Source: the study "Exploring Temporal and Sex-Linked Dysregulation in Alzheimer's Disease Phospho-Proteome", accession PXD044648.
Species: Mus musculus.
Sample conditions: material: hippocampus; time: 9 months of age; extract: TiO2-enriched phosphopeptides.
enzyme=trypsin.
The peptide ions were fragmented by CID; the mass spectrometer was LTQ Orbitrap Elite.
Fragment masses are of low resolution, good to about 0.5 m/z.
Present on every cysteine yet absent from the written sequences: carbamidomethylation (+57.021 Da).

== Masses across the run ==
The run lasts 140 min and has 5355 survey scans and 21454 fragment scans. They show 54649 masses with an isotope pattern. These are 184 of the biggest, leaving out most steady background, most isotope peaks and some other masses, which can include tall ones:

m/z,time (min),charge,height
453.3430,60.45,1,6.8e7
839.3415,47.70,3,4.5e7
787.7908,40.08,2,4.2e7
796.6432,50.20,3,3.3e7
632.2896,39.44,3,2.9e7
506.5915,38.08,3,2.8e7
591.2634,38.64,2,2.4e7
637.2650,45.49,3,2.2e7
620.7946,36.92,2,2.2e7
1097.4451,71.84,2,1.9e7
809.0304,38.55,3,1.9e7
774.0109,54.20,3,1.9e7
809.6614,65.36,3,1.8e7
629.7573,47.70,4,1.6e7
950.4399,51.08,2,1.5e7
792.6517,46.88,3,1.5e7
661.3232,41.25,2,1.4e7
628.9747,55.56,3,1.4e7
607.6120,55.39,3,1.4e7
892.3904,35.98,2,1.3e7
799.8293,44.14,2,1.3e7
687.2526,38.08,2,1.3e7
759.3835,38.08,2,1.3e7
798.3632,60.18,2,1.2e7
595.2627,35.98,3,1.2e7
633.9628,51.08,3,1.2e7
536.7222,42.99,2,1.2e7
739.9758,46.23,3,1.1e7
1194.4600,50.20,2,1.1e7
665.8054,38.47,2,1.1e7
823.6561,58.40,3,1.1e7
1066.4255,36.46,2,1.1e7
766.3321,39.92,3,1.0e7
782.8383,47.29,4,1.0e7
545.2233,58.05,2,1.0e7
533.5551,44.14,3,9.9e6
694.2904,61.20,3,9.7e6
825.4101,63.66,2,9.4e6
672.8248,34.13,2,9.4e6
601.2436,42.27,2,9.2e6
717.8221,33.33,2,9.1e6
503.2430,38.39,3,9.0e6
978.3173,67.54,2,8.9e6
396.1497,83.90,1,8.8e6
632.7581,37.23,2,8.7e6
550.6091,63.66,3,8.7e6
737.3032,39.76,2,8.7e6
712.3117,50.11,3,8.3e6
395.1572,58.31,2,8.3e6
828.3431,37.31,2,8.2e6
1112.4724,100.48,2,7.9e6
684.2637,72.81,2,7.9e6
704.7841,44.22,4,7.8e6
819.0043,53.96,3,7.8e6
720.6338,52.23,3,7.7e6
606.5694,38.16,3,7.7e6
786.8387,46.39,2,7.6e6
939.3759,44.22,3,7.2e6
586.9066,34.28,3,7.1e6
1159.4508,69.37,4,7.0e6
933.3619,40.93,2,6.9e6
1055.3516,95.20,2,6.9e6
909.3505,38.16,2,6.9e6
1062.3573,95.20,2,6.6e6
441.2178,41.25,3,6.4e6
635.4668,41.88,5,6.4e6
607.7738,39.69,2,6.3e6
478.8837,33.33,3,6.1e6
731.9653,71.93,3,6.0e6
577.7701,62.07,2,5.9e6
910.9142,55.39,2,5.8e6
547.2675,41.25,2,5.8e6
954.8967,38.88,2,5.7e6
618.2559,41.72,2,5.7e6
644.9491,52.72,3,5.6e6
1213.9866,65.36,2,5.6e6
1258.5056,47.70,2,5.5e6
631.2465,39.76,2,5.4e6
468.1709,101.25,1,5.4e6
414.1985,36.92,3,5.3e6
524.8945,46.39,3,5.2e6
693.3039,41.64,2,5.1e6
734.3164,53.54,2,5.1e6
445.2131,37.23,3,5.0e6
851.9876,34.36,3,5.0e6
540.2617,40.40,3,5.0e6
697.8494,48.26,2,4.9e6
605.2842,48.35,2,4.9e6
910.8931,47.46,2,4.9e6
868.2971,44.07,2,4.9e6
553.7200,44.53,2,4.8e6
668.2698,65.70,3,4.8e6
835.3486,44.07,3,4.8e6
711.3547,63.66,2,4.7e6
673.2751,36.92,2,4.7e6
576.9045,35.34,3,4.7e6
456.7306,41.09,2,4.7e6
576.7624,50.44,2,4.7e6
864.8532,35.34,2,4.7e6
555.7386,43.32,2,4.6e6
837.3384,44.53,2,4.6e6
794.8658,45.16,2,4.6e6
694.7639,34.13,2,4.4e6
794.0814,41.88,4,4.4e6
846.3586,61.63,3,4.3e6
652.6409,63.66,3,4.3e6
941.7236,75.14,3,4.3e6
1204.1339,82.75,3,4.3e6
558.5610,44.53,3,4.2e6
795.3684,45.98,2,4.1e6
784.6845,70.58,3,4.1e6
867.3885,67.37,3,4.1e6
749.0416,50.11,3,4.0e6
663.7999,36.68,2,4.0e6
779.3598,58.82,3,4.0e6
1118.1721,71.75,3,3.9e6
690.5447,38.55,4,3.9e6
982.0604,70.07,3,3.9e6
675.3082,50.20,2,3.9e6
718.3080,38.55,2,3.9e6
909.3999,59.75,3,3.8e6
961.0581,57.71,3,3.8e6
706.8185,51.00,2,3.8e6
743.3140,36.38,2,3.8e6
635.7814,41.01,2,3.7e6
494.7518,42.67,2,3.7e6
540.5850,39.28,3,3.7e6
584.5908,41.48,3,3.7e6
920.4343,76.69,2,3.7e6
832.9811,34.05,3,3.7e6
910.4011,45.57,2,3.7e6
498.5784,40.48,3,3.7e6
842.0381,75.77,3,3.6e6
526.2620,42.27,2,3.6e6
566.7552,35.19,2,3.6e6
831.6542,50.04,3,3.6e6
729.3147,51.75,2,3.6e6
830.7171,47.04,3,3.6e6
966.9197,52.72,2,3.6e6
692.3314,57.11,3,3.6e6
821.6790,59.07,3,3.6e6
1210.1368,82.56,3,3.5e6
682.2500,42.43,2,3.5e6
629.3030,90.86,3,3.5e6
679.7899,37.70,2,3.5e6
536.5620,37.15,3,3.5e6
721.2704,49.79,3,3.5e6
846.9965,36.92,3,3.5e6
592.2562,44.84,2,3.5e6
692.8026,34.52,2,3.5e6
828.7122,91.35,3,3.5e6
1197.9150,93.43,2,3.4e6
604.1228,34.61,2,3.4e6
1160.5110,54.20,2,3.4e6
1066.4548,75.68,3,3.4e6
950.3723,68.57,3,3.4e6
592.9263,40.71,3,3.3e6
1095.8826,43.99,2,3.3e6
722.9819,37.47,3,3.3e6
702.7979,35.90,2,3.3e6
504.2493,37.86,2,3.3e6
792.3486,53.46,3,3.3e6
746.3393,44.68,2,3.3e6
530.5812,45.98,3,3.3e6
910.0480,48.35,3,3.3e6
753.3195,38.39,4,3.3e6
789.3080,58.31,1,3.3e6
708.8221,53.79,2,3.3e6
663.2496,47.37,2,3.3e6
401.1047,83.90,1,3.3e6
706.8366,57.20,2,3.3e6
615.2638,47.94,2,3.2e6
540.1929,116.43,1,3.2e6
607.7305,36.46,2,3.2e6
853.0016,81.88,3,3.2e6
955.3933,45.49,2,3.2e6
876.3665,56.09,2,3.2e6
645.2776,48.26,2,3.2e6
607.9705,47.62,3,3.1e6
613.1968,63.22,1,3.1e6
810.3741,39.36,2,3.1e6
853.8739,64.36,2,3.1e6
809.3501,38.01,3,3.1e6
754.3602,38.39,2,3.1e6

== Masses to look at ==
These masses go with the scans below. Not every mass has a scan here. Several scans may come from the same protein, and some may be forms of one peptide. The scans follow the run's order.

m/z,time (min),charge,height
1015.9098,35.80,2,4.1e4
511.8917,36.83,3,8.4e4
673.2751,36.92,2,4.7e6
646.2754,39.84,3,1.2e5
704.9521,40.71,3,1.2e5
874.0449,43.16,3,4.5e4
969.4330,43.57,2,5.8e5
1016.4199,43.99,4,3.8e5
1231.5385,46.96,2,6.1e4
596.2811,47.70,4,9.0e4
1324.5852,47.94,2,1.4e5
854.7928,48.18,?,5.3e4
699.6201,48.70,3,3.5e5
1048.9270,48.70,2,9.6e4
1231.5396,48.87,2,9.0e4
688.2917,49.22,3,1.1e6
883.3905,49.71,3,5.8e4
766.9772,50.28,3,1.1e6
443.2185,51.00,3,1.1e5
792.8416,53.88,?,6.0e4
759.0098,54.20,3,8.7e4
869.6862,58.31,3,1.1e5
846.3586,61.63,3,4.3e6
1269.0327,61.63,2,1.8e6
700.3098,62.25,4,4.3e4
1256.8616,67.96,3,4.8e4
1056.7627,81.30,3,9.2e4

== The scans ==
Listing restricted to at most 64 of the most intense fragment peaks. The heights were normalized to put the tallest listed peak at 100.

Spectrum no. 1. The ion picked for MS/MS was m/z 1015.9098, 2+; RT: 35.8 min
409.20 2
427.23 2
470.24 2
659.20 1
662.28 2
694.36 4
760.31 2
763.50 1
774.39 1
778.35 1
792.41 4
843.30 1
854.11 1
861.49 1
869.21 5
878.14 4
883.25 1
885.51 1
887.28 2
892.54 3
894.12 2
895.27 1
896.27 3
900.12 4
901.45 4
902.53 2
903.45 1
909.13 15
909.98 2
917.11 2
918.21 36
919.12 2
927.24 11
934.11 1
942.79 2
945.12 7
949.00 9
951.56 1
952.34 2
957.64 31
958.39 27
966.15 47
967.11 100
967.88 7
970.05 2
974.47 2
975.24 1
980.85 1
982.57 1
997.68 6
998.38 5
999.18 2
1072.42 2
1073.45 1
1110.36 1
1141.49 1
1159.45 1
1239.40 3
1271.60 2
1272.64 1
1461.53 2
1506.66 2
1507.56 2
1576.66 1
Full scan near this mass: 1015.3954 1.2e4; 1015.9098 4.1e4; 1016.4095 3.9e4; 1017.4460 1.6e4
Proposed peptide: AGTKS(+79.97)PAVS(+79.97)PSKTS(+79.97)EDTK 75%; alternatively AGTKS(+79.97)PAVS(+79.97)PSKT(+79.97)SEDTK 10%
Positional isomers that this scan does not fully resolve.
Source protein: Beta-adducin (Add2, Q9QYB8)
Fragment ions for the first candidate:
| m/z | ion |
|---|---|
| 967.11 | parent-H3PO4 2+ |
| 694.36 | b8-H3PO4 |
| 792.41 | b8 |
| 901.45 | y15 2+ |
| 1239.40 | y10 |
| 1271.60 | b12 |
| 662.28 | y6-H3PO4 |
| 427.23 | b5-H3PO4 |
| 974.47 | y9-H3PO4 |
| 861.49 | b9-H3PO4 |
| 1141.49 | y10-H3PO4 |
| 1272.64 | b12 iso1 |

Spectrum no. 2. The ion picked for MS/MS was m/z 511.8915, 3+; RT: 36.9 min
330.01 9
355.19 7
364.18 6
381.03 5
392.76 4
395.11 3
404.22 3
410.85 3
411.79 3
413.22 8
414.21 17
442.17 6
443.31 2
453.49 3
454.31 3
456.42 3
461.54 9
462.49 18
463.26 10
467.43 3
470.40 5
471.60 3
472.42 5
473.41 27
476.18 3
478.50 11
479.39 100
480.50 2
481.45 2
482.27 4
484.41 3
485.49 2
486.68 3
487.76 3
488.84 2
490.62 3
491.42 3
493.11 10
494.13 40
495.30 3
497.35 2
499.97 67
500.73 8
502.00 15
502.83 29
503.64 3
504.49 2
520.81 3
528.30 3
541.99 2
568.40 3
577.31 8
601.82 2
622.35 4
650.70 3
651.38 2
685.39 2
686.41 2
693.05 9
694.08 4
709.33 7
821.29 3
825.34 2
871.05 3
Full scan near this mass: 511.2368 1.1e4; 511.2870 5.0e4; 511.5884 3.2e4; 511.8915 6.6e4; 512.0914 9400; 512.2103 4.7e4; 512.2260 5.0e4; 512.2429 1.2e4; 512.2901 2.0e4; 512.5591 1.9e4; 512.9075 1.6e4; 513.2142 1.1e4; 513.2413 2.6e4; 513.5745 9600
Proposed peptide: SRS(+79.97)PSTESQLM(+15.99)SK 70%; alternatively S(+79.97)RSPSTESQLM(+15.99)SK 20%
Positional isomers that this scan does not fully resolve.
Source protein: Beta-adducin (Add2, Q9QYB8)
Fragment ions for the first candidate:
| m/z | ion |
|---|---|
| 479.39 | parent-H3PO4 3+ |
| 494.13 | y4 |
| 413.22 | b7 2+ |
| 709.33 | y6 |
| 381.03 | y3 |
| 622.35 | y5 |
| 495.30 | y4 iso1 |
| 528.30 | b10-H3PO4 2+ |
| 825.34 | b7 |
| 601.82 | b11-H3PO4 2+ |

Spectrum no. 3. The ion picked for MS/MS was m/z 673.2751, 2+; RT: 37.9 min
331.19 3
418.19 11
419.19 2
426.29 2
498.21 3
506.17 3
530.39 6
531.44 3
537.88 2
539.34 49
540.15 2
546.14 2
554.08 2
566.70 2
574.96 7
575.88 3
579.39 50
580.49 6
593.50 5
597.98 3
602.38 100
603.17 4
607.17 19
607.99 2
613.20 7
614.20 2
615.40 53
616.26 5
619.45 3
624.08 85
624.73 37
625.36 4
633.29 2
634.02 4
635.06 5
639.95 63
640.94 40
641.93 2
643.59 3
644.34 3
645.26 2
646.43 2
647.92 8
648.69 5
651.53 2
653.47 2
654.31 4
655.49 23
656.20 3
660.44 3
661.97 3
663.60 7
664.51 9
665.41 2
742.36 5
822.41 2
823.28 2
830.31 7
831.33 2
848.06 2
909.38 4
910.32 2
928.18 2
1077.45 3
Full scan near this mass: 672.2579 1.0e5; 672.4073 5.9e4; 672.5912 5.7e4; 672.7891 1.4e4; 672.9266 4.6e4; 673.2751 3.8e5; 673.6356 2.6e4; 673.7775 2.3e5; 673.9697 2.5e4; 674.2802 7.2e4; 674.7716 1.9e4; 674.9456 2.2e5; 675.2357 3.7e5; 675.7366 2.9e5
Proposed peptide: S(+79.97)TPAS(+79.97)PVQSPSK 50%; alternatively ST(+79.97)PAS(+79.97)PVQSPSK 40%; alternatively S(+79.97)TPASPVQS(+79.97)PSK 5%
Positional isomers that this scan does not fully resolve.
Source protein: Beta-adducin (Add2, Q9QYB8)
Fragment ions for the first candidate:
| m/z | ion |
|---|---|
| 624.08 | parent-H3PO4 2+ |
| 539.34 | y10 2+ |
| 418.19 | y4 |
| 664.51 | parent-H2O 2+ |
| 830.31 | b8-H3PO4 |
| 742.36 | y7 |
| 909.38 | y8 |
| 1077.45 | y10 |
| 331.19 | y3 |
| 506.17 | b5-H3PO4 |
| 928.18 | b8 |
| 831.33 | b8-H3PO4 iso1 |

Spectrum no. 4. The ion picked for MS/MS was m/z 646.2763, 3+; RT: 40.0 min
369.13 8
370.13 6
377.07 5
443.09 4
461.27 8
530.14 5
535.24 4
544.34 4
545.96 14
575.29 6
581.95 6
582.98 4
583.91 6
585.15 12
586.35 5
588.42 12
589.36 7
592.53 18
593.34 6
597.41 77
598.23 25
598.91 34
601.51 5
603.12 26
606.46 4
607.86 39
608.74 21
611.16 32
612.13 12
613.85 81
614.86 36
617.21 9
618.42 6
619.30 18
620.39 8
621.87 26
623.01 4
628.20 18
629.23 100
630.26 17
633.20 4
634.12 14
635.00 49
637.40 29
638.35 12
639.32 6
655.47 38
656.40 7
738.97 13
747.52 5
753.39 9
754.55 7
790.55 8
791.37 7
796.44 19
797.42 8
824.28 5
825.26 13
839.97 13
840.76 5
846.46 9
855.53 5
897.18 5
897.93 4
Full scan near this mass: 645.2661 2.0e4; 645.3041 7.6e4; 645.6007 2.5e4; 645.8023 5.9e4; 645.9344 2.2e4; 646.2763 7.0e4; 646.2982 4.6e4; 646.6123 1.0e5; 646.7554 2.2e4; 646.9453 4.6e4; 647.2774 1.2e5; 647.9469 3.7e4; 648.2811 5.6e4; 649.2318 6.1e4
Proposed peptide: GSNSDS(+79.97)PPGHPAPAPSPER 95%
Source protein: Ankyrin repeat domain-containing protein 63 (Ankrd63, A2ARS0)
Fragment ions:
| m/z | ion |
|---|---|
| 613.85 | parent-H3PO4 3+ |
| 655.47 | y13 2+ |
| 611.16 | b6-NH3 |
| 796.44 | y15 2+ |
| 628.20 | b6 |
| 738.97 | y14 2+ |
| 839.97 | y16 2+ |
| 612.13 | b6-NH3 iso1 |
| 585.15 | y5 |
| 753.39 | y7 |
| 824.28 | y8 |
| 586.35 | y5 iso1 |
| 747.52 | y15-H3PO4 2+ |

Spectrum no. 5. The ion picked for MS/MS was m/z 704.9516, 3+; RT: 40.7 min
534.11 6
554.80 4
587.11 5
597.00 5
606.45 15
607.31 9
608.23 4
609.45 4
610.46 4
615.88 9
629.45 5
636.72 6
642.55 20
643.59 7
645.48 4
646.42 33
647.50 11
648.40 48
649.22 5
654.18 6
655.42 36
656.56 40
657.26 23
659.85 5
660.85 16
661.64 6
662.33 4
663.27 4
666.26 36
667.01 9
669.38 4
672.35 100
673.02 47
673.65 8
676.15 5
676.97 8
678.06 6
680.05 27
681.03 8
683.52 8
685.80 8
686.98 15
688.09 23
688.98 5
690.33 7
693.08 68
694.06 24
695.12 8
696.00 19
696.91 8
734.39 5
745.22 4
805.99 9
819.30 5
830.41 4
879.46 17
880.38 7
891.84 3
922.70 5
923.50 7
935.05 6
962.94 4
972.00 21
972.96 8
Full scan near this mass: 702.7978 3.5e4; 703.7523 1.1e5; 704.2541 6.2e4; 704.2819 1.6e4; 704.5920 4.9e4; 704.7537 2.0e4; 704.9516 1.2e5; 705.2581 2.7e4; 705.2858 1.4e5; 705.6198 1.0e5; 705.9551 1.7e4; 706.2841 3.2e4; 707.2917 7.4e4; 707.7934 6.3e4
Proposed peptide: GLGQM(+15.99)TTNADTDGDS(+79.97)YKDK 65%; alternatively GLGQM(+15.99)TTNADT(+79.97)DGDSYKDK 20%
Positional isomers that this scan does not fully resolve.
Source protein: Beta-adducin (Add2, Q9QYB8)
Fragment ions for the first candidate:
| m/z | ion |
|---|---|
| 672.35 | parent-H3PO4 3+ |
| 972.00 | y17 2+ |
| 879.46 | y15 2+ |
| 805.99 | y14 2+ |
| 819.30 | b8 |

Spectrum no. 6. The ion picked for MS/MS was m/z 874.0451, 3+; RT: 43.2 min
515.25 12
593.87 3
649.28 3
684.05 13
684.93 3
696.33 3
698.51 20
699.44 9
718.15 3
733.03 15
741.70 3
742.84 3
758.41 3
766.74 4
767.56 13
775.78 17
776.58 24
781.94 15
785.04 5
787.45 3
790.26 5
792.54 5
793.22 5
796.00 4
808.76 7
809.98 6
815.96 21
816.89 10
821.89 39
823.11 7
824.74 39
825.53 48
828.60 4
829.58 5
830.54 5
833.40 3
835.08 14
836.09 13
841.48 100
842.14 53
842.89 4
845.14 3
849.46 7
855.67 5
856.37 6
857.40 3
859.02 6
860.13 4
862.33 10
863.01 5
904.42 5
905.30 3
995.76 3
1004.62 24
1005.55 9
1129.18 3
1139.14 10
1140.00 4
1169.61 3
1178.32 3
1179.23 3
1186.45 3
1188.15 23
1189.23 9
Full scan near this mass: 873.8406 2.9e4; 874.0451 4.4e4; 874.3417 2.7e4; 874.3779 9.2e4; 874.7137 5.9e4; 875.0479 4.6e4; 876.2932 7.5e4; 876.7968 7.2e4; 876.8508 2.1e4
Proposed peptide: HQEETAHAPGQPLHCSTGS(+79.97)PGDVK 70%; alternatively HQEETAHAPGQPLHCS(+79.97)TGSPGDVK 15%; alternatively HQEETAHAPGQPLHCST(+79.97)GSPGDVK 10%
Positional isomers that this scan does not fully resolve.
Source protein: Sickle tail protein (Skt, A2AQ25)
Fragment ions for the first candidate:
| m/z | ion |
|---|---|
| 841.48 | parent-H3PO4 3+ |
| 825.53 | b23 3+ |
| 1004.62 | b19-H3PO4 2+ |
| 1188.15 | b22 2+ |
| 733.03 | y14-H3PO4 2+ |
| 781.94 | y14 2+ |
| 767.56 | b14 2+ |
| 515.25 | y5 |
| 1139.14 | b22-H3PO4 2+ |
| 859.02 | y16 2+ |
| 904.42 | b8 |
| 905.30 | b8 iso1 |
| 833.40 | b7 |
| 1129.18 | y22-H3PO4 2+ |
| 696.33 | b6 |
| 1186.45 | b11 |

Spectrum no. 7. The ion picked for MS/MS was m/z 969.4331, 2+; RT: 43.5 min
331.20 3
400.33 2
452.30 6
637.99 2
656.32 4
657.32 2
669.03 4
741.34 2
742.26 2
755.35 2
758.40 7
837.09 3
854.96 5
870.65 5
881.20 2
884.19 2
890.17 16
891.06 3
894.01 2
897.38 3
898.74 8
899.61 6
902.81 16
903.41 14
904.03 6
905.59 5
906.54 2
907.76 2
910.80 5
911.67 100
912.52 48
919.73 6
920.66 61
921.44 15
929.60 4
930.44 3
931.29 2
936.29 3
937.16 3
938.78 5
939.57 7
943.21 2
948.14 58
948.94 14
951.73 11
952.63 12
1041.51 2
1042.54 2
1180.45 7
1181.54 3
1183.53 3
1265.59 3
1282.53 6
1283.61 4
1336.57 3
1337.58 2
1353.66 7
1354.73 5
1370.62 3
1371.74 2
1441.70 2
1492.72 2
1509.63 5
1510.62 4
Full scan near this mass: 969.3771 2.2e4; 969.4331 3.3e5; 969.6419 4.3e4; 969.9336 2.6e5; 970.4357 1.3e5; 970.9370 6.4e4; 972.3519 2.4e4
Proposed peptide: QFGYS(+79.97)DFTGPREALNR 30%
Source protein: Zinc finger protein 397 opposite strand (Zscan30, Q149X8), if the peptide is right
Fragment ions:
| m/z | ion |
|---|---|
| 920.66 | parent-H3PO4 2+ |
| 912.52 | y8 |
| 1180.45 | b10 |
| 758.40 | y6 |
| 905.59 | y15 2+ |
| 897.38 | a7 |
| 1336.57 | b11 |
| 1181.54 | b10 iso1 |
| 1337.58 | b11 iso1 |

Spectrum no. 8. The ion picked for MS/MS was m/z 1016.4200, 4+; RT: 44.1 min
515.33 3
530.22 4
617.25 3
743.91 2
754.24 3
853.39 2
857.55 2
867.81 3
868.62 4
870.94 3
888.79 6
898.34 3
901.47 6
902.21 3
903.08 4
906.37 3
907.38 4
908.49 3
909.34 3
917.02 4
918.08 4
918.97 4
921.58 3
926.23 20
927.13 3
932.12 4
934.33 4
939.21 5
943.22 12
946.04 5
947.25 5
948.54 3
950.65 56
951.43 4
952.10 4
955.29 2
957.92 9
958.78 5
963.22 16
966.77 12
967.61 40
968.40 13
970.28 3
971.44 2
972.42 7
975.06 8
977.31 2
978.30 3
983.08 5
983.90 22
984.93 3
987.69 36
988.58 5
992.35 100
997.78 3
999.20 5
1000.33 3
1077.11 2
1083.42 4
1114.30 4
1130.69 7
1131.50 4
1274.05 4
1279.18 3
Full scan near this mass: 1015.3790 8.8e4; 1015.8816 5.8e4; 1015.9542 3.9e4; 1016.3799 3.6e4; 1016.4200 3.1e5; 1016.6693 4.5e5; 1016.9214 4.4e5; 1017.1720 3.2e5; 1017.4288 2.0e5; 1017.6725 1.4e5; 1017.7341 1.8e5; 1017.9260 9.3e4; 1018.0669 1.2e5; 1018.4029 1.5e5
Proposed peptide: unassigned

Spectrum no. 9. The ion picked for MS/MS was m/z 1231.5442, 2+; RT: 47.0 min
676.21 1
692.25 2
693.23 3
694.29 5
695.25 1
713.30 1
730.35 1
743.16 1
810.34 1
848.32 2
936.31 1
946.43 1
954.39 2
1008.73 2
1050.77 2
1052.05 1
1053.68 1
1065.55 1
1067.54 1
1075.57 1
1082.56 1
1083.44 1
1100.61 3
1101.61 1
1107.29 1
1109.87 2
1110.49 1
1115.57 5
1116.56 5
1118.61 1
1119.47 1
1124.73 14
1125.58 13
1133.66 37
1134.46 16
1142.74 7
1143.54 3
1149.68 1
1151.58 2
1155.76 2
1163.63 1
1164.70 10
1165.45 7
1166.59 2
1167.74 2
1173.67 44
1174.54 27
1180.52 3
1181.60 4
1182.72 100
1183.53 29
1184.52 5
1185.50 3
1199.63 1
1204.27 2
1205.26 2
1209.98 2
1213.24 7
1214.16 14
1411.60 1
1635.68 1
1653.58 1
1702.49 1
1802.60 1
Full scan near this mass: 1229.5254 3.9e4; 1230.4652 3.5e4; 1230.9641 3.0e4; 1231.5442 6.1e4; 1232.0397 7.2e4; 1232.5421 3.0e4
Proposed peptide: DKTESVTSGPLS(+79.97)PEGSPSKS(+79.97)PSK 55%; alternatively DKTESVTSGPLS(+79.97)PEGS(+79.97)PSKSPSK 15%; alternatively DKTESVTSGPLS(+79.97)PEGSPSKSPS(+79.97)K 15%; alternatively DKTESVTSGPLS(+79.97)PEGSPS(+79.97)KSPSK 10%
Positional isomers that this scan does not fully resolve.
Source protein: Beta-adducin (Add2, Q9QYB8)
Fragment ions for the first candidate:
| m/z | ion |
|---|---|
| 1182.72 | parent-H3PO4 2+ |
| 1173.67 | y22 2+ |
| 1115.57 | b11 |
| 1180.52 | y11 |
| 954.39 | y9 |
| 1082.56 | y11-H3PO4 |

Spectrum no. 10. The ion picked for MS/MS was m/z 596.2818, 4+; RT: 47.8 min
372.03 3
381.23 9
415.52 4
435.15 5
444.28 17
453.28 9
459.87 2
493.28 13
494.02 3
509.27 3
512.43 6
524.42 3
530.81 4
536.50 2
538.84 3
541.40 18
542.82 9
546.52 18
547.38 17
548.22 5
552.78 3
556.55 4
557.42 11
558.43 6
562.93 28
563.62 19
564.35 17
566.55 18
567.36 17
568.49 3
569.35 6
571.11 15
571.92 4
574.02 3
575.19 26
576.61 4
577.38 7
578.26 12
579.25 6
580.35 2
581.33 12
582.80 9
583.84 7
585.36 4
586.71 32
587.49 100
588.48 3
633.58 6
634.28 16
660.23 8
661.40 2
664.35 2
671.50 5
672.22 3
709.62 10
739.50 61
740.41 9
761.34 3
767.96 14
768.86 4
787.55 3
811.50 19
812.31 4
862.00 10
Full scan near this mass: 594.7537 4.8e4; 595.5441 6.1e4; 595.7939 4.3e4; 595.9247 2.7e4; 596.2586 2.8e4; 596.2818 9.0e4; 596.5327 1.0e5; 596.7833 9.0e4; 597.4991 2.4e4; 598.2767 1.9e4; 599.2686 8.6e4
Proposed peptide: DKTESVTSGPLSPEGS(+79.97)PSKSPSK 40%; alternatively DKTESVTSGPLSPEGSPSKS(+79.97)PSK 25%; alternatively DKTESVTSGPLS(+79.97)PEGSPSKSPSK 20%
Positional isomers that this scan does not fully resolve.
Source protein: Beta-adducin (Add2, Q9QYB8), if the peptide is right
Fragment ions for the first candidate:
| m/z | ion |
|---|---|
| 739.50 | y14 2+ |
| 575.19 | y17 3+ |
| 811.50 | y16 2+ |
| 546.52 | y5 |
| 634.28 | y12 2+ |
| 767.96 | y15 2+ |
| 862.00 | y17 2+ |
| 381.23 | b7 2+ |
| 453.28 | b9 2+ |
| 660.23 | b6 |
| 761.34 | b7 |
| 661.40 | b6 iso1 |

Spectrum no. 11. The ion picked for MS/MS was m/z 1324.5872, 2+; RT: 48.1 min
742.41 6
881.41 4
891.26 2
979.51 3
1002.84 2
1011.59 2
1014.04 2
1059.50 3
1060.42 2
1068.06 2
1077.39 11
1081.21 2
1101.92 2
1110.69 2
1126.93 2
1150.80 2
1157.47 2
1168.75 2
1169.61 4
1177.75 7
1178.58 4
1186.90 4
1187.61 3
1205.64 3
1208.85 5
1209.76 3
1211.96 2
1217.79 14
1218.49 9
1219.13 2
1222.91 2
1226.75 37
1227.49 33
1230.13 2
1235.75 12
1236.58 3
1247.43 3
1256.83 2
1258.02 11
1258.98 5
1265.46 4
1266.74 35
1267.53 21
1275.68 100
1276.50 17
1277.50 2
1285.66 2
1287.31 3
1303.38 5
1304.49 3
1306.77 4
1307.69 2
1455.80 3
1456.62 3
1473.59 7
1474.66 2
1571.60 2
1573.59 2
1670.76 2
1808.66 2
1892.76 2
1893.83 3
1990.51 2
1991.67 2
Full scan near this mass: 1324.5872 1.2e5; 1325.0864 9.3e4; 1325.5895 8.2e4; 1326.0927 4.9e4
Proposed peptide: DIATEKPGS(+79.97)PVKST(+79.97)PAS(+79.97)PVQSPSK 30%; alternatively DIATEKPGS(+79.97)PVKSTPAS(+79.97)PVQS(+79.97)PSK 25%; alternatively DIATEKPGS(+79.97)PVKS(+79.97)TPAS(+79.97)PVQSPSK 20%
Positional isomers that this scan does not fully resolve.
Source protein: Beta-adducin (Add2, Q9QYB8), if the peptide is right
Fragment ions for the first candidate:
| m/z | ion |
|---|---|
| 1275.68 | parent-H3PO4 2+ |
| 1266.74 | y23 2+ |
| 1217.79 | y23-H3PO4 2+ |
| 1258.02 | y23-H2O 2+ |
| 1077.39 | y10 |
| 742.41 | y7 |
| 1303.38 | b12 |
| 881.41 | b9-H3PO4 |
| 1893.83 | y17 |
| 1247.43 | y12-H3PO4 |
| 1456.62 | y13-NH3 |
| 1205.64 | b12-H3PO4 |
| 1304.49 | b12 iso1 |
| 1110.69 | b21-H3PO4 2+ |
| 1157.47 | b11-H2O |
| 1808.66 | b17-H3PO4 |
| 1892.76 | y18-H3PO4 |

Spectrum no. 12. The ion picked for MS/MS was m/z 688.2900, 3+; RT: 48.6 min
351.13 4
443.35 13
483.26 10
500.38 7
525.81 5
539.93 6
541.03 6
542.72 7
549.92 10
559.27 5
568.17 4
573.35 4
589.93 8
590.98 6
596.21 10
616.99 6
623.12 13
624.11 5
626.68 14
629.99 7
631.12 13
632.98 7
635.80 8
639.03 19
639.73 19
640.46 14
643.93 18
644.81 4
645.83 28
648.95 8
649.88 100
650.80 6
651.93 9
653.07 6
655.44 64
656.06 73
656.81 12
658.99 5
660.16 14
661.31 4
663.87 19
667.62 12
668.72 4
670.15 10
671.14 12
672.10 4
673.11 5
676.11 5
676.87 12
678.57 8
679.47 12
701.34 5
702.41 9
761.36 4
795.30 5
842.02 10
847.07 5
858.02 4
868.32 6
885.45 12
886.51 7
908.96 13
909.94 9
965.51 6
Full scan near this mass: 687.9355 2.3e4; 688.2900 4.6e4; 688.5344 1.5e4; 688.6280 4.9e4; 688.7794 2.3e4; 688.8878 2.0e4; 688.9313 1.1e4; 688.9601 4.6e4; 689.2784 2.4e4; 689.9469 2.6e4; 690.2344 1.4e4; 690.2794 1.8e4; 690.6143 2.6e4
Proposed peptide: DKTESVTS(+79.97)GPLS(+79.97)PEGSPSK 60%; alternatively DKTESVT(+79.97)SGPLS(+79.97)PEGSPSK 15%
Positional isomers that this scan does not fully resolve.
Source protein: Beta-adducin (Add2, Q9QYB8), if the peptide is right
Fragment ions for the first candidate:
| m/z | ion |
|---|---|
| 649.88 | y18 3+ |
| 656.06 | parent-H3PO4 3+ |
| 660.16 | b6 |
| 651.93 | y12 2+ |
| 702.41 | y13 2+ |
| 632.98 | b12-H3PO4 2+ |
| 539.93 | y10 2+ |
| 868.32 | y8 |
| 701.34 | y7 |
| 661.31 | b6 iso1 |
| 761.36 | b7 |

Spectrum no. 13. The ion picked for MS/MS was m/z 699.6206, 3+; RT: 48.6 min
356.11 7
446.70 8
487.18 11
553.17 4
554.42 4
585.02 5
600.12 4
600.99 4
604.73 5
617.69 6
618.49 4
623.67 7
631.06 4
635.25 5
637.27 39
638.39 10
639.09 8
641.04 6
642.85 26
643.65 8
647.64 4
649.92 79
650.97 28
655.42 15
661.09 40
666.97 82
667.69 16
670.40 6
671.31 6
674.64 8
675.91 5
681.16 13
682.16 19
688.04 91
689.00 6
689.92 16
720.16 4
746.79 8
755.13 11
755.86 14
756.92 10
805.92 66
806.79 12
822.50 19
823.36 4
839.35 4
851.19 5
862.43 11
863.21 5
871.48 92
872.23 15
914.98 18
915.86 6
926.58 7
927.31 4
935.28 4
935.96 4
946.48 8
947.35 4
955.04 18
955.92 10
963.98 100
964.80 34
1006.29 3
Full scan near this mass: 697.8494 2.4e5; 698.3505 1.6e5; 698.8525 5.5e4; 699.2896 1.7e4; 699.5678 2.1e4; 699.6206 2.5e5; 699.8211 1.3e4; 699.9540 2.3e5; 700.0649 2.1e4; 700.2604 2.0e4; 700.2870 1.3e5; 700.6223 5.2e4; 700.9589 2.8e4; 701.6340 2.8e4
Proposed peptide: GLGQMTTNADTDGDS(+79.97)YKDK 95%
Source protein: Beta-adducin (Add2, Q9QYB8)
Fragment ions:
| m/z | ion |
|---|---|
| 963.98 | y17 2+ |
| 871.48 | y15 2+ |
| 666.97 | parent-H3PO4 3+ |
| 805.92 | y14 2+ |
| 822.50 | y15-H3PO4 2+ |
| 914.98 | y17-H3PO4 2+ |
| 955.04 | y17-H2O 2+ |
| 487.18 | b5 |
| 755.13 | y13 2+ |
| 862.43 | y15-H2O 2+ |
| 356.11 | b4 |
| 553.17 | y4 |
| 935.28 | y16 2+ |
| 720.16 | y5 |

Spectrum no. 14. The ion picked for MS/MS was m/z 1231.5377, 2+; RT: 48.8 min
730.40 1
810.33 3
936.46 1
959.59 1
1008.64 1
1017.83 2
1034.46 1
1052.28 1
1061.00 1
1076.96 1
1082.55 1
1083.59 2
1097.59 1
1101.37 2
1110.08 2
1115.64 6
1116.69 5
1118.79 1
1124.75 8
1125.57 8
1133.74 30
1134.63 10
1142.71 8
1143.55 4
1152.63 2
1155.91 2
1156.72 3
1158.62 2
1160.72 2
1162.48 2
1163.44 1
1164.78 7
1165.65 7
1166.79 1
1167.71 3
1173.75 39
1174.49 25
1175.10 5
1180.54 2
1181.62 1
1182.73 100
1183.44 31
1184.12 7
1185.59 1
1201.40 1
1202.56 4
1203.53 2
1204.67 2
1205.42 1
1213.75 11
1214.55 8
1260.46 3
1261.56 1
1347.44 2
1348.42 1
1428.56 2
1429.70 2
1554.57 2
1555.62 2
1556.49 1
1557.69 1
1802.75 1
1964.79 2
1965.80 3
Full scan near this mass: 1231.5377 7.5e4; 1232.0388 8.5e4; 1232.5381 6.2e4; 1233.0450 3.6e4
Proposed peptide: DKTESVTSGPLSPEGS(+79.97)PSKS(+79.97)PSK 70%; alternatively DKTESVTSGPLSPEGS(+79.97)PSKSPS(+79.97)K 15%; alternatively DKTESVTSGPLSPEGS(+79.97)PS(+79.97)KSPSK 5%
Positional isomers that this scan does not fully resolve.
Source protein: Beta-adducin (Add2, Q9QYB8)
Fragment ions for the first candidate:
| m/z | ion |
|---|---|
| 1182.73 | parent-H3PO4 2+ |
| 1173.75 | y22 2+ |
| 1124.75 | y22-H3PO4 2+ |
| 1115.64 | b11 |
| 1116.69 | b11 iso1 |
| 1202.56 | b12 |
| 810.33 | y7 |
| 1260.46 | y11 |
| 1554.57 | b16-H3PO4 |
| 1555.62 | b16-H3PO4 iso1 |
| 1162.48 | y11-H3PO4 |
| 1203.53 | b12 iso1 |
| 1261.56 | y11 iso1 |
| 936.46 | y9-H3PO4 |

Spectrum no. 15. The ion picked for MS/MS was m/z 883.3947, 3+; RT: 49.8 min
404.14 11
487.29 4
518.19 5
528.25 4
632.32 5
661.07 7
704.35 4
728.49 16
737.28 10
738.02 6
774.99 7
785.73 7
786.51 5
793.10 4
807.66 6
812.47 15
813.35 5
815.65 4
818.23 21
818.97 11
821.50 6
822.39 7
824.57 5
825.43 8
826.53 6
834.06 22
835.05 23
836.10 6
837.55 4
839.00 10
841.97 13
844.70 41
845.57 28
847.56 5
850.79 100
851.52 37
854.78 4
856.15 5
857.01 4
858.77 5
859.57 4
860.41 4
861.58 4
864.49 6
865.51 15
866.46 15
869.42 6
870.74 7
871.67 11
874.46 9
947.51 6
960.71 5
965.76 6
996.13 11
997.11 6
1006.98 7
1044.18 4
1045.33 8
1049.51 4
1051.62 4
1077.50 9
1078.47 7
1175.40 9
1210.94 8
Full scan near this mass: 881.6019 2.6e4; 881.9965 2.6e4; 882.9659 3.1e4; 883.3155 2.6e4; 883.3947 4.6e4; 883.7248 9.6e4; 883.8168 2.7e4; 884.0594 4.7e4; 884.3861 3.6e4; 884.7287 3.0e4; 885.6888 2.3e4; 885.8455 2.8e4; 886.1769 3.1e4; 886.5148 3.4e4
Proposed peptide: DIATEKPGS(+79.97)PVKST(+79.97)PASPVQS(+79.97)PSK 25%; alternatively DIATEKPGS(+79.97)PVKS(+79.97)TPASPVQS(+79.97)PSK 15%; alternatively DIATEKPGS(+79.97)PVKSTPAS(+79.97)PVQS(+79.97)PSK 10%
Positional isomers that this scan does not fully resolve.
Source protein: Beta-adducin (Add2, Q9QYB8), if the peptide is right
Fragment ions for the first candidate:
| m/z | ion |
|---|---|
| 850.79 | parent-H3PO4 3+ |
| 835.05 | b15 2+ or b23 3+ |
| 728.49 | y13-H2O 2+ |
| 812.47 | b8 |
| 996.13 | y18 2+ |
| 1077.50 | y10 |
| 1175.40 | b11 or y21 2+ |
| 1210.94 | y22 2+ |
| 822.39 | y7 |
| 1078.47 | y10 iso1 |
| 821.50 | b16-H3PO4 2+ |
| 813.35 | b8 iso1 |
| 528.25 | y5-H3PO4 |

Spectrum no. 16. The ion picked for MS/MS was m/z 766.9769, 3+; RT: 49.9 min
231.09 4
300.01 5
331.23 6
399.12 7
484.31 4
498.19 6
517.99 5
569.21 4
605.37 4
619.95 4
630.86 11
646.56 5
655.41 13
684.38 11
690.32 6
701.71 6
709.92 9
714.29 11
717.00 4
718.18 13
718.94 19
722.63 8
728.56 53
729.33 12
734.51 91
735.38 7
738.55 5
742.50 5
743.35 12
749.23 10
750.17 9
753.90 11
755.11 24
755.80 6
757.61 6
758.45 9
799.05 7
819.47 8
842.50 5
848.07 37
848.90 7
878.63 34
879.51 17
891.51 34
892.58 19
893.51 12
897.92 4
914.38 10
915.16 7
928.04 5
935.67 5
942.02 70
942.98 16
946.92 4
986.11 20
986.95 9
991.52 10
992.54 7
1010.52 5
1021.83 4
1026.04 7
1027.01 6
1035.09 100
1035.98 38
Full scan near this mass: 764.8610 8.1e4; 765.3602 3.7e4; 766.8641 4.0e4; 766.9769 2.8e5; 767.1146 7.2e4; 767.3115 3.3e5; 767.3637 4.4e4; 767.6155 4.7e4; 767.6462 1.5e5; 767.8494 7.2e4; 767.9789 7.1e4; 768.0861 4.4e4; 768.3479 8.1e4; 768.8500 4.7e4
Proposed peptide: TESVTSGPLS(+79.97)PEGS(+79.97)PSKS(+79.97)PSK 65%; alternatively TESVTSGPLS(+79.97)PEGSPS(+79.97)KS(+79.97)PSK 15%; alternatively TESVTSGPLS(+79.97)PEGS(+79.97)PS(+79.97)KSPSK 5%; alternatively TESVTSGPLS(+79.97)PEGS(+79.97)PSKSPS(+79.97)K 5%
Positional isomers that this scan does not fully resolve.
Source protein: Beta-adducin (Add2, Q9QYB8)
Fragment ions for the first candidate:
| m/z | ion |
|---|---|
| 1035.09 | y19 2+ |
| 734.51 | parent-H3PO4 3+ |
| 942.02 | y17 2+ |
| 848.07 | y15 2+ |
| 891.51 | y16 2+ |
| 986.11 | y19-H3PO4 2+ |
| 630.86 | y11 2+ |
| 714.29 | y12 2+ |
| 991.52 | y18 2+ |
| 819.47 | y14 2+ |
| 799.05 | y15-H3PO4 2+ |
| 399.12 | b4-H2O |
| 498.19 | y4 |
| 331.23 | y3 |
| 842.50 | y16-H3PO4 2+ |
| 231.09 | b2 |
| 605.37 | b6 |

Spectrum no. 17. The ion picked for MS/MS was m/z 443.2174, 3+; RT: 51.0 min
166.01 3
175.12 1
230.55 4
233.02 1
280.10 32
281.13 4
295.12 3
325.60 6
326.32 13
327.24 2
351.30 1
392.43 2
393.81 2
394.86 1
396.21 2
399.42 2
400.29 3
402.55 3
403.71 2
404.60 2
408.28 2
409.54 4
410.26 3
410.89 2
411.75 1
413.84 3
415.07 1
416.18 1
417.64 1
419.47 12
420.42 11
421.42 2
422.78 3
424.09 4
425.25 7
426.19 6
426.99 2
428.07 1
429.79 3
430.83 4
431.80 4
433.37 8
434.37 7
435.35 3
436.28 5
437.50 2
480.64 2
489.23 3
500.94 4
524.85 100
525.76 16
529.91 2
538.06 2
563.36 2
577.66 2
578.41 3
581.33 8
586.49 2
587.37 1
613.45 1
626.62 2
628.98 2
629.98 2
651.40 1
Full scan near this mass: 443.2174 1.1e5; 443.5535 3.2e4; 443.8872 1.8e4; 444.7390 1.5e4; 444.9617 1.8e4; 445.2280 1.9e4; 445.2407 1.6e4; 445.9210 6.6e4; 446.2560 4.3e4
Proposed peptide: LDGS(+79.97)SKISERR 50%; alternatively LDGSS(+79.97)KISERR 30%; alternatively LDGSSKIS(+79.97)ERR 10%
Positional isomers that this scan does not fully resolve.
Source protein: Chromatin-remodeling ATPase INO80 (Ino80, Q6ZPV2)
Fragment ions for the first candidate: -

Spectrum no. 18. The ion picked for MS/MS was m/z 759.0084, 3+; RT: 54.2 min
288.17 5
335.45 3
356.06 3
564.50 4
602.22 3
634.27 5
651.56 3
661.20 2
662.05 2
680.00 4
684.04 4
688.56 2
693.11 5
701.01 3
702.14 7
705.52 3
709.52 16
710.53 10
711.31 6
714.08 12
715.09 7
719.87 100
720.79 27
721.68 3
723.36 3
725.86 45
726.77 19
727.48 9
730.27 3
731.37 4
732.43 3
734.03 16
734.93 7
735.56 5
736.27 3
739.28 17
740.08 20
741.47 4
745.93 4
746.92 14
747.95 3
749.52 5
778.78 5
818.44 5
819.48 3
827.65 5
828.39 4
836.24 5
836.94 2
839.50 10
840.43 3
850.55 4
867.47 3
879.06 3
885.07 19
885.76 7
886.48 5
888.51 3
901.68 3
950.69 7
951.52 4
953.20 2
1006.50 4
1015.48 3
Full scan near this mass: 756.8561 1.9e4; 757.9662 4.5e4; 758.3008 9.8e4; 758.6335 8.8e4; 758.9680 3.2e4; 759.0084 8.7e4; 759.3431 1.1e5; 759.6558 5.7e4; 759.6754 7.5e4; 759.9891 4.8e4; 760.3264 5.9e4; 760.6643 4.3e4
Proposed peptide: MNM(+15.99)NEYSKVIDLCRDQDK 15%; alternatively SALEGQDSNPSSSNSSQDSLHK 10%; alternatively M(+15.99)NMNEYSKVIDLCRDQDK 5%
Source protein: RIKEN cDNA 9330159F19 gene (9330159F19Rik, D3Z623), if the peptide is right
Fragment ions for the first candidate:
| m/z | ion |
|---|---|
| 885.07 | y14 2+ |
| 739.28 | y12 2+ |
| 709.52 | y17-H2O 3+ |
| 1015.48 | y16 2+ |
| 661.20 | y5 |

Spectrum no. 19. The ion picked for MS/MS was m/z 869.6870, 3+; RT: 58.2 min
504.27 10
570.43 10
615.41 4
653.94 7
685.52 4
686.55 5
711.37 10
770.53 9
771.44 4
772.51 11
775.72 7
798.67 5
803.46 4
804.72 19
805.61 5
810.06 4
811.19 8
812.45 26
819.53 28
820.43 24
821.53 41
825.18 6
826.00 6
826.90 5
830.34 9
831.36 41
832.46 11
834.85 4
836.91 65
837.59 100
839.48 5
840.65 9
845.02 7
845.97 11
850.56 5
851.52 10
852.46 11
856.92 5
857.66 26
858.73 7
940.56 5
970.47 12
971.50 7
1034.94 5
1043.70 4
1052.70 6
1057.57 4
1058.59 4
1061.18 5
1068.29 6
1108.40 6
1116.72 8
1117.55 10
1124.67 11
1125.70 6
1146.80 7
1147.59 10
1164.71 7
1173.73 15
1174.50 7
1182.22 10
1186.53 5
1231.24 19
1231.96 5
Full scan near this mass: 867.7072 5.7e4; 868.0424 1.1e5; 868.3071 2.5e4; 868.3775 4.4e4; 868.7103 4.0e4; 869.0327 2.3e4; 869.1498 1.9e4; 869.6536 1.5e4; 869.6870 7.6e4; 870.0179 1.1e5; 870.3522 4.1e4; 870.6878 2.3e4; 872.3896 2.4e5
Proposed peptide: GDAAGDKLELSEDS(+79.97)PNS(+79.97)EQELDK 95%
Source protein: Sickle tail protein (Skt, A2AQ25)
Fragment ions:
| m/z | ion |
|---|---|
| 836.91 | parent-H3PO4 3+ |
| 831.36 | b16-H2O 2+ |
| 819.53 | y13 2+ |
| 812.45 | y21 3+ |
| 1231.24 | b22 2+ |
| 1173.73 | b21 2+ or y20-H2O 2+ |
| 970.47 | b10 |
| 1124.67 | b21-H3PO4 2+ |
| 711.37 | y11 2+ or b8-NH3 |
| 504.27 | y4 |
| 570.43 | y9 2+ |
| 1182.22 | b22-H3PO4 2+ |
| 840.65 | b16 2+ |
| 830.34 | y7-H3PO4 |
| 770.53 | y13-H3PO4 2+ |
| 971.50 | b10 iso1 |
| 775.72 | y12 2+ |
| 839.48 | b9-H2O |
| 1186.53 | b12 |
| 940.56 | y15 2+ |
| 1061.18 | y17 2+ |
| 1057.57 | b11 |

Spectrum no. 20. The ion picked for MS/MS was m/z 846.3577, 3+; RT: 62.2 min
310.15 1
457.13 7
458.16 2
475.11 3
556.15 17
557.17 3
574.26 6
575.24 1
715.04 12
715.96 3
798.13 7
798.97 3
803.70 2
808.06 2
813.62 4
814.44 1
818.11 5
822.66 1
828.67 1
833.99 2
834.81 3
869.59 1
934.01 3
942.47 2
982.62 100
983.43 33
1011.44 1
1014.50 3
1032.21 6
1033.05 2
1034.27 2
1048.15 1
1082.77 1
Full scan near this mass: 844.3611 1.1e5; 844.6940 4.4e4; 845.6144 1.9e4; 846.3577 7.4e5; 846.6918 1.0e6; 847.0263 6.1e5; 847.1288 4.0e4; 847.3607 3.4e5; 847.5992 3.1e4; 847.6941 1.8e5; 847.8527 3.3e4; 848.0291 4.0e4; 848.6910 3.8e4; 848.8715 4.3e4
Proposed peptide: (+42.01)-SEDTVPEAAS(+79.97)PPPSQGQHYFDR 85%
Source protein: Beta-adducin (Add2, Q9QYB8)
Fragment ions:
| m/z | ion |
|---|---|
| 982.62 | y17 2+ |
| 556.15 | b5-H2O |
| 715.04 | y12 2+ |
| 457.13 | b4-H2O |
| 1032.21 | y18 2+ |
| 574.26 | b5 |
| 557.17 | b5-H2O iso1 |
| 475.11 | b4 |
| 833.99 | y14 2+ |
| 803.70 | y21 3+ |
| 942.47 | b9 |
| 458.16 | b4-H2O iso1 |
| 1011.44 | b10-H3PO4 |
| 575.24 | b5 iso1 |

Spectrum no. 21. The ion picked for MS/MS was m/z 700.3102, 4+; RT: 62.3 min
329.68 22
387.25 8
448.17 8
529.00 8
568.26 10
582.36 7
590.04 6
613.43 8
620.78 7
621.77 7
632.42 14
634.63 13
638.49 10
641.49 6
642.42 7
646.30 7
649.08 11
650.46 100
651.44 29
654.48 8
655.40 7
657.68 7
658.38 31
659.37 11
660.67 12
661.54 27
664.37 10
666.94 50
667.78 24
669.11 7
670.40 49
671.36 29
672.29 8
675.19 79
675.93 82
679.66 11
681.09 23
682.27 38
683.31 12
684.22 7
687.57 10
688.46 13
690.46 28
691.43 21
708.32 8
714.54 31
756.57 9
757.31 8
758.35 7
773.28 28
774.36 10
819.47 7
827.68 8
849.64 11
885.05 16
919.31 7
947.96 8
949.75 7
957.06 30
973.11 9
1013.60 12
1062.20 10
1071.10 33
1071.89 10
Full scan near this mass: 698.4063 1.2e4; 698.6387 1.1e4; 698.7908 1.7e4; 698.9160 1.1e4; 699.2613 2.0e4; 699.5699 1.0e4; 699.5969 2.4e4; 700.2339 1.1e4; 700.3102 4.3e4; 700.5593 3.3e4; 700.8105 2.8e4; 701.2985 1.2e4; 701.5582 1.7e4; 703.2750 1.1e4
Proposed peptide: TAAPS(+79.97)PDRRDSAS(+79.97)PGAASGLDPLDSAR 30%; alternatively TAAPS(+79.97)PDRRDS(+79.97)ASPGAASGLDPLDSAR 25%; alternatively T(+79.97)AAPS(+79.97)PDRRDSASPGAASGLDPLDSAR 15%; alternatively T(+79.97)AAPSPDRRDSAS(+79.97)PGAASGLDPLDSAR 5%
Positional isomers that this scan does not fully resolve.
Source protein: Potassium/sodium hyperpolarization-activated cyclic nucleotide-gated channel 2 (Hcn2, O88703), if the peptide is right
Fragment ions for the first candidate:
| m/z | ion |
|---|---|
| 675.93 | parent-H3PO4 4+ |
| 1071.10 | b21 2+ |
| 714.54 | b21 3+ |
| 658.38 | y6 |
| 957.06 | b19 2+ |
| 773.28 | y7 |
| 329.68 | y6 2+ |
| 885.05 | b17 2+ |
| 1013.60 | b20 2+ |
| 849.64 | b16 2+ |
| 659.37 | y6 iso1 |
| 638.49 | b19 3+ |
| 774.36 | y7 iso1 |
| 947.96 | b19-H2O 2+ |
| 387.25 | y7 2+ |
| 448.17 | y4 |

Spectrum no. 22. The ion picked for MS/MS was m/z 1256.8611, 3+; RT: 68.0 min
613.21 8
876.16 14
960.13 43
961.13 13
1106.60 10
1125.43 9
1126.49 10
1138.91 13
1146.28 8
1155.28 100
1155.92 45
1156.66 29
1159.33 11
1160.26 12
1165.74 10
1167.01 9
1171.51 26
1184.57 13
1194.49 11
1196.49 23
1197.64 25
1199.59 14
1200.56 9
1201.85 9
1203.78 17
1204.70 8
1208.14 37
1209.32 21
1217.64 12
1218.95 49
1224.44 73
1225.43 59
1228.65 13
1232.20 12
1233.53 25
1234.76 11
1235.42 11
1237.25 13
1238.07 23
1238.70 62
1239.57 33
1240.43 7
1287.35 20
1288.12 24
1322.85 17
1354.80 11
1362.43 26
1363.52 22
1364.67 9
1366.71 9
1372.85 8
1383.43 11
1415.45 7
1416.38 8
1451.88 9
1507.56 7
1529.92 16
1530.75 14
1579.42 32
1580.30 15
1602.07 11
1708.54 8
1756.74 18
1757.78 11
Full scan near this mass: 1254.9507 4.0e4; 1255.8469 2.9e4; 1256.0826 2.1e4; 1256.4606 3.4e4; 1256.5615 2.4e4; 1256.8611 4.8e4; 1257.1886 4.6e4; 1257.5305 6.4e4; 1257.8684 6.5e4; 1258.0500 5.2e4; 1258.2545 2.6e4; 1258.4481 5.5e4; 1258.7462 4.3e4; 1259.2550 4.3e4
Proposed peptide: CPPEEPASAWAPS(+79.97)PPPVPAPSSKEEEEEEEEGDK 90%
Source protein: Sickle tail protein (Skt, A2AQ25)
Fragment ions:
| m/z | ion |
|---|---|
| 1155.28 | y21 2+ |
| 1224.44 | parent-H3PO4 3+ |
| 1238.70 | y22 2+ |
| 960.13 | y17 2+ |
| 1171.51 | y32 3+ |
| 1196.49 | b11 |
| 1287.35 | y23 2+ |
| 1756.74 | y32 2+ |
| 1322.85 | y24 2+ |
| 1203.78 | y33 3+ |
| 1529.92 | y29-H3PO4 2+ or y28 2+ |
| 1106.60 | y20 2+ |
| 1125.43 | b10 |
| 1366.71 | y25-H3PO4 2+ |
| 613.21 | b5 |
| 1415.45 | y25 2+ |

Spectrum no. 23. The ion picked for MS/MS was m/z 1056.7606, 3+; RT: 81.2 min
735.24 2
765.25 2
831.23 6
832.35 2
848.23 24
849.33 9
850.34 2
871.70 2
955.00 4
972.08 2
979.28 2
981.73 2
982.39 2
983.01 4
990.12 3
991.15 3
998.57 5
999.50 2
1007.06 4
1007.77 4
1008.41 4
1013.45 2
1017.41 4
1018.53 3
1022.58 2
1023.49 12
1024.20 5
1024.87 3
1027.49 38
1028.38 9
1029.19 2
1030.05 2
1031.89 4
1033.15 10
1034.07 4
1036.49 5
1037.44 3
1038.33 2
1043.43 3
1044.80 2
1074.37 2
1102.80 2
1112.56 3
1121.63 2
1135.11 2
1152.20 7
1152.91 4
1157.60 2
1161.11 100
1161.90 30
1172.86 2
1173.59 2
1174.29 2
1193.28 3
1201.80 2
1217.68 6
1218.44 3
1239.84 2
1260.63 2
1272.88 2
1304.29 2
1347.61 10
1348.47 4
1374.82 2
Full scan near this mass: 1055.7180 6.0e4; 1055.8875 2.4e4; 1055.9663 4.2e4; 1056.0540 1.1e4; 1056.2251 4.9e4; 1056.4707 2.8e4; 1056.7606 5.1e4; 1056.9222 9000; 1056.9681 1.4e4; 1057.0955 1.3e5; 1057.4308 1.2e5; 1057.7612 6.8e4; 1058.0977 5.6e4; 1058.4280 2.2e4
Proposed peptide: NCEAPYIPEVSS(+79.97)PTDTSNFDVDDDCLK 75%
Source protein: Serine/threonine-protein kinase MRCK alpha (Cdc42bpa, Q3UU96), if the peptide is right
Fragment ions:
| m/z | ion |
|---|---|
| 1161.11 | y20 2+ |
| 848.23 | b7 |
| 1347.61 | y23 2+ |
| 849.33 | b7 iso1 |
| 1217.68 | y21 2+ |
| 998.57 | y17 2+ |
| 955.00 | y16 2+ |
| 735.24 | b6 |
| 1173.59 | b10 |
| 979.28 | y8 |
| 1260.63 | b11 |

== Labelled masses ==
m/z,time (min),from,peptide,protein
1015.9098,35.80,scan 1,AGTKS(+79.97)PAVS(+79.97)PSKTS(+79.97)EDTK (site uncertain),Add2
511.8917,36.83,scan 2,SRS(+79.97)PSTESQLM(+15.99)SK (site uncertain),Add2
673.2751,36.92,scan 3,S(+79.97)TPAS(+79.97)PVQSPSK (site uncertain),Add2
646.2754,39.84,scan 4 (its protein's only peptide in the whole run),GSNSDS(+79.97)PPGHPAPAPSPER,Ankrd63 (rests on one peptide)
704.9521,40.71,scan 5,GLGQM(+15.99)TTNADTDGDS(+79.97)YKDK (site uncertain),Add2
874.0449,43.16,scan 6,HQEETAHAPGQPLHCSTGS(+79.97)PGDVK (site uncertain),Skt
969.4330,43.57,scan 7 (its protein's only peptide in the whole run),QFGYS(+79.97)DFTGPREALNR (only a guess),"Zscan30, if the peptide is right (rests on one peptide)"
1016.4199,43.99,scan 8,unknown,-
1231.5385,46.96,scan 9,DKTESVTSGPLS(+79.97)PEGSPSKS(+79.97)PSK (site uncertain),Add2
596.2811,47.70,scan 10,DKTESVTSGPLSPEGS(+79.97)PSKSPSK (only a guess),"Add2, if the peptide is right"
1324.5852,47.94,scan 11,DIATEKPGS(+79.97)PVKST(+79.97)PAS(+79.97)PVQSPSK (only a guess),"Add2, if the peptide is right"
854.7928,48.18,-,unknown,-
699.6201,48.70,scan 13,GLGQMTTNADTDGDS(+79.97)YKDK,Add2
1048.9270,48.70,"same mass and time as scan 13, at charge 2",GLGQMTTNADTDGDS(+79.97)YKDK,Add2
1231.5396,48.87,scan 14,DKTESVTSGPLSPEGS(+79.97)PSKS(+79.97)PSK (site uncertain),Add2
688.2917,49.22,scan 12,DKTESVTS(+79.97)GPLS(+79.97)PEGSPSK (uncertain),"Add2, if the peptide is right"
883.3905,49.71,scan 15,DIATEKPGS(+79.97)PVKST(+79.97)PASPVQS(+79.97)PSK (only a guess),"Add2, if the peptide is right"
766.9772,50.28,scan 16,TESVTSGPLS(+79.97)PEGS(+79.97)PSKS(+79.97)PSK (site uncertain),Add2
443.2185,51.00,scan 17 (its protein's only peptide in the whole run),LDGS(+79.97)SKISERR (site uncertain),Ino80 (rests on one peptide)
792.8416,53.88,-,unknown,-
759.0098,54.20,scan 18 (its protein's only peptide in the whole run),MNM(+15.99)NEYSKVIDLCRDQDK (only a guess),"RIKEN cDNA 9330159F19 gene (D3Z623), if the peptide is right (rests on one peptide)"
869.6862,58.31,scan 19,GDAAGDKLELSEDS(+79.97)PNS(+79.97)EQELDK,Skt
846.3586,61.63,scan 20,(+42.01)-SEDTVPEAAS(+79.97)PPPSQGQHYFDR,Add2
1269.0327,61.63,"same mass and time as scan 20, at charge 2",(+42.01)-SEDTVPEAAS(+79.97)PPPSQGQHYFDR,Add2
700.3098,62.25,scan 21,TAAPS(+79.97)PDRRDSAS(+79.97)PGAASGLDPLDSAR (only a guess),"Hcn2, if the peptide is right"
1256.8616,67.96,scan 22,CPPEEPASAWAPS(+79.97)PPPVPAPSSKEEEEEEEEGDK,Skt
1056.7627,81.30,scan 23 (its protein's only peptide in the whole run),NCEAPYIPEVSS(+79.97)PTDTSNFDVDDDCLK (uncertain),"Cdc42bpa, if the peptide is right (rests on one peptide)"

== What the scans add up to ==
- Scans 1, 2, 3, 5, 9, 13, 14, 16 and 20: 7 peptides of Beta-adducin (Add2, Q9QYB8). These scans cover residues 2-23, 528-540, 598-627 and 664-703 of its 725 residues. Scans 10, 11, 12 and 15 may belong here too.
- Scans 6, 19 and 22: 3 peptides of Sickle tail protein (Skt, A2AQ25). These scans cover residues 851-874, 1022-1044 and 1101-1134 of its 1946 residues.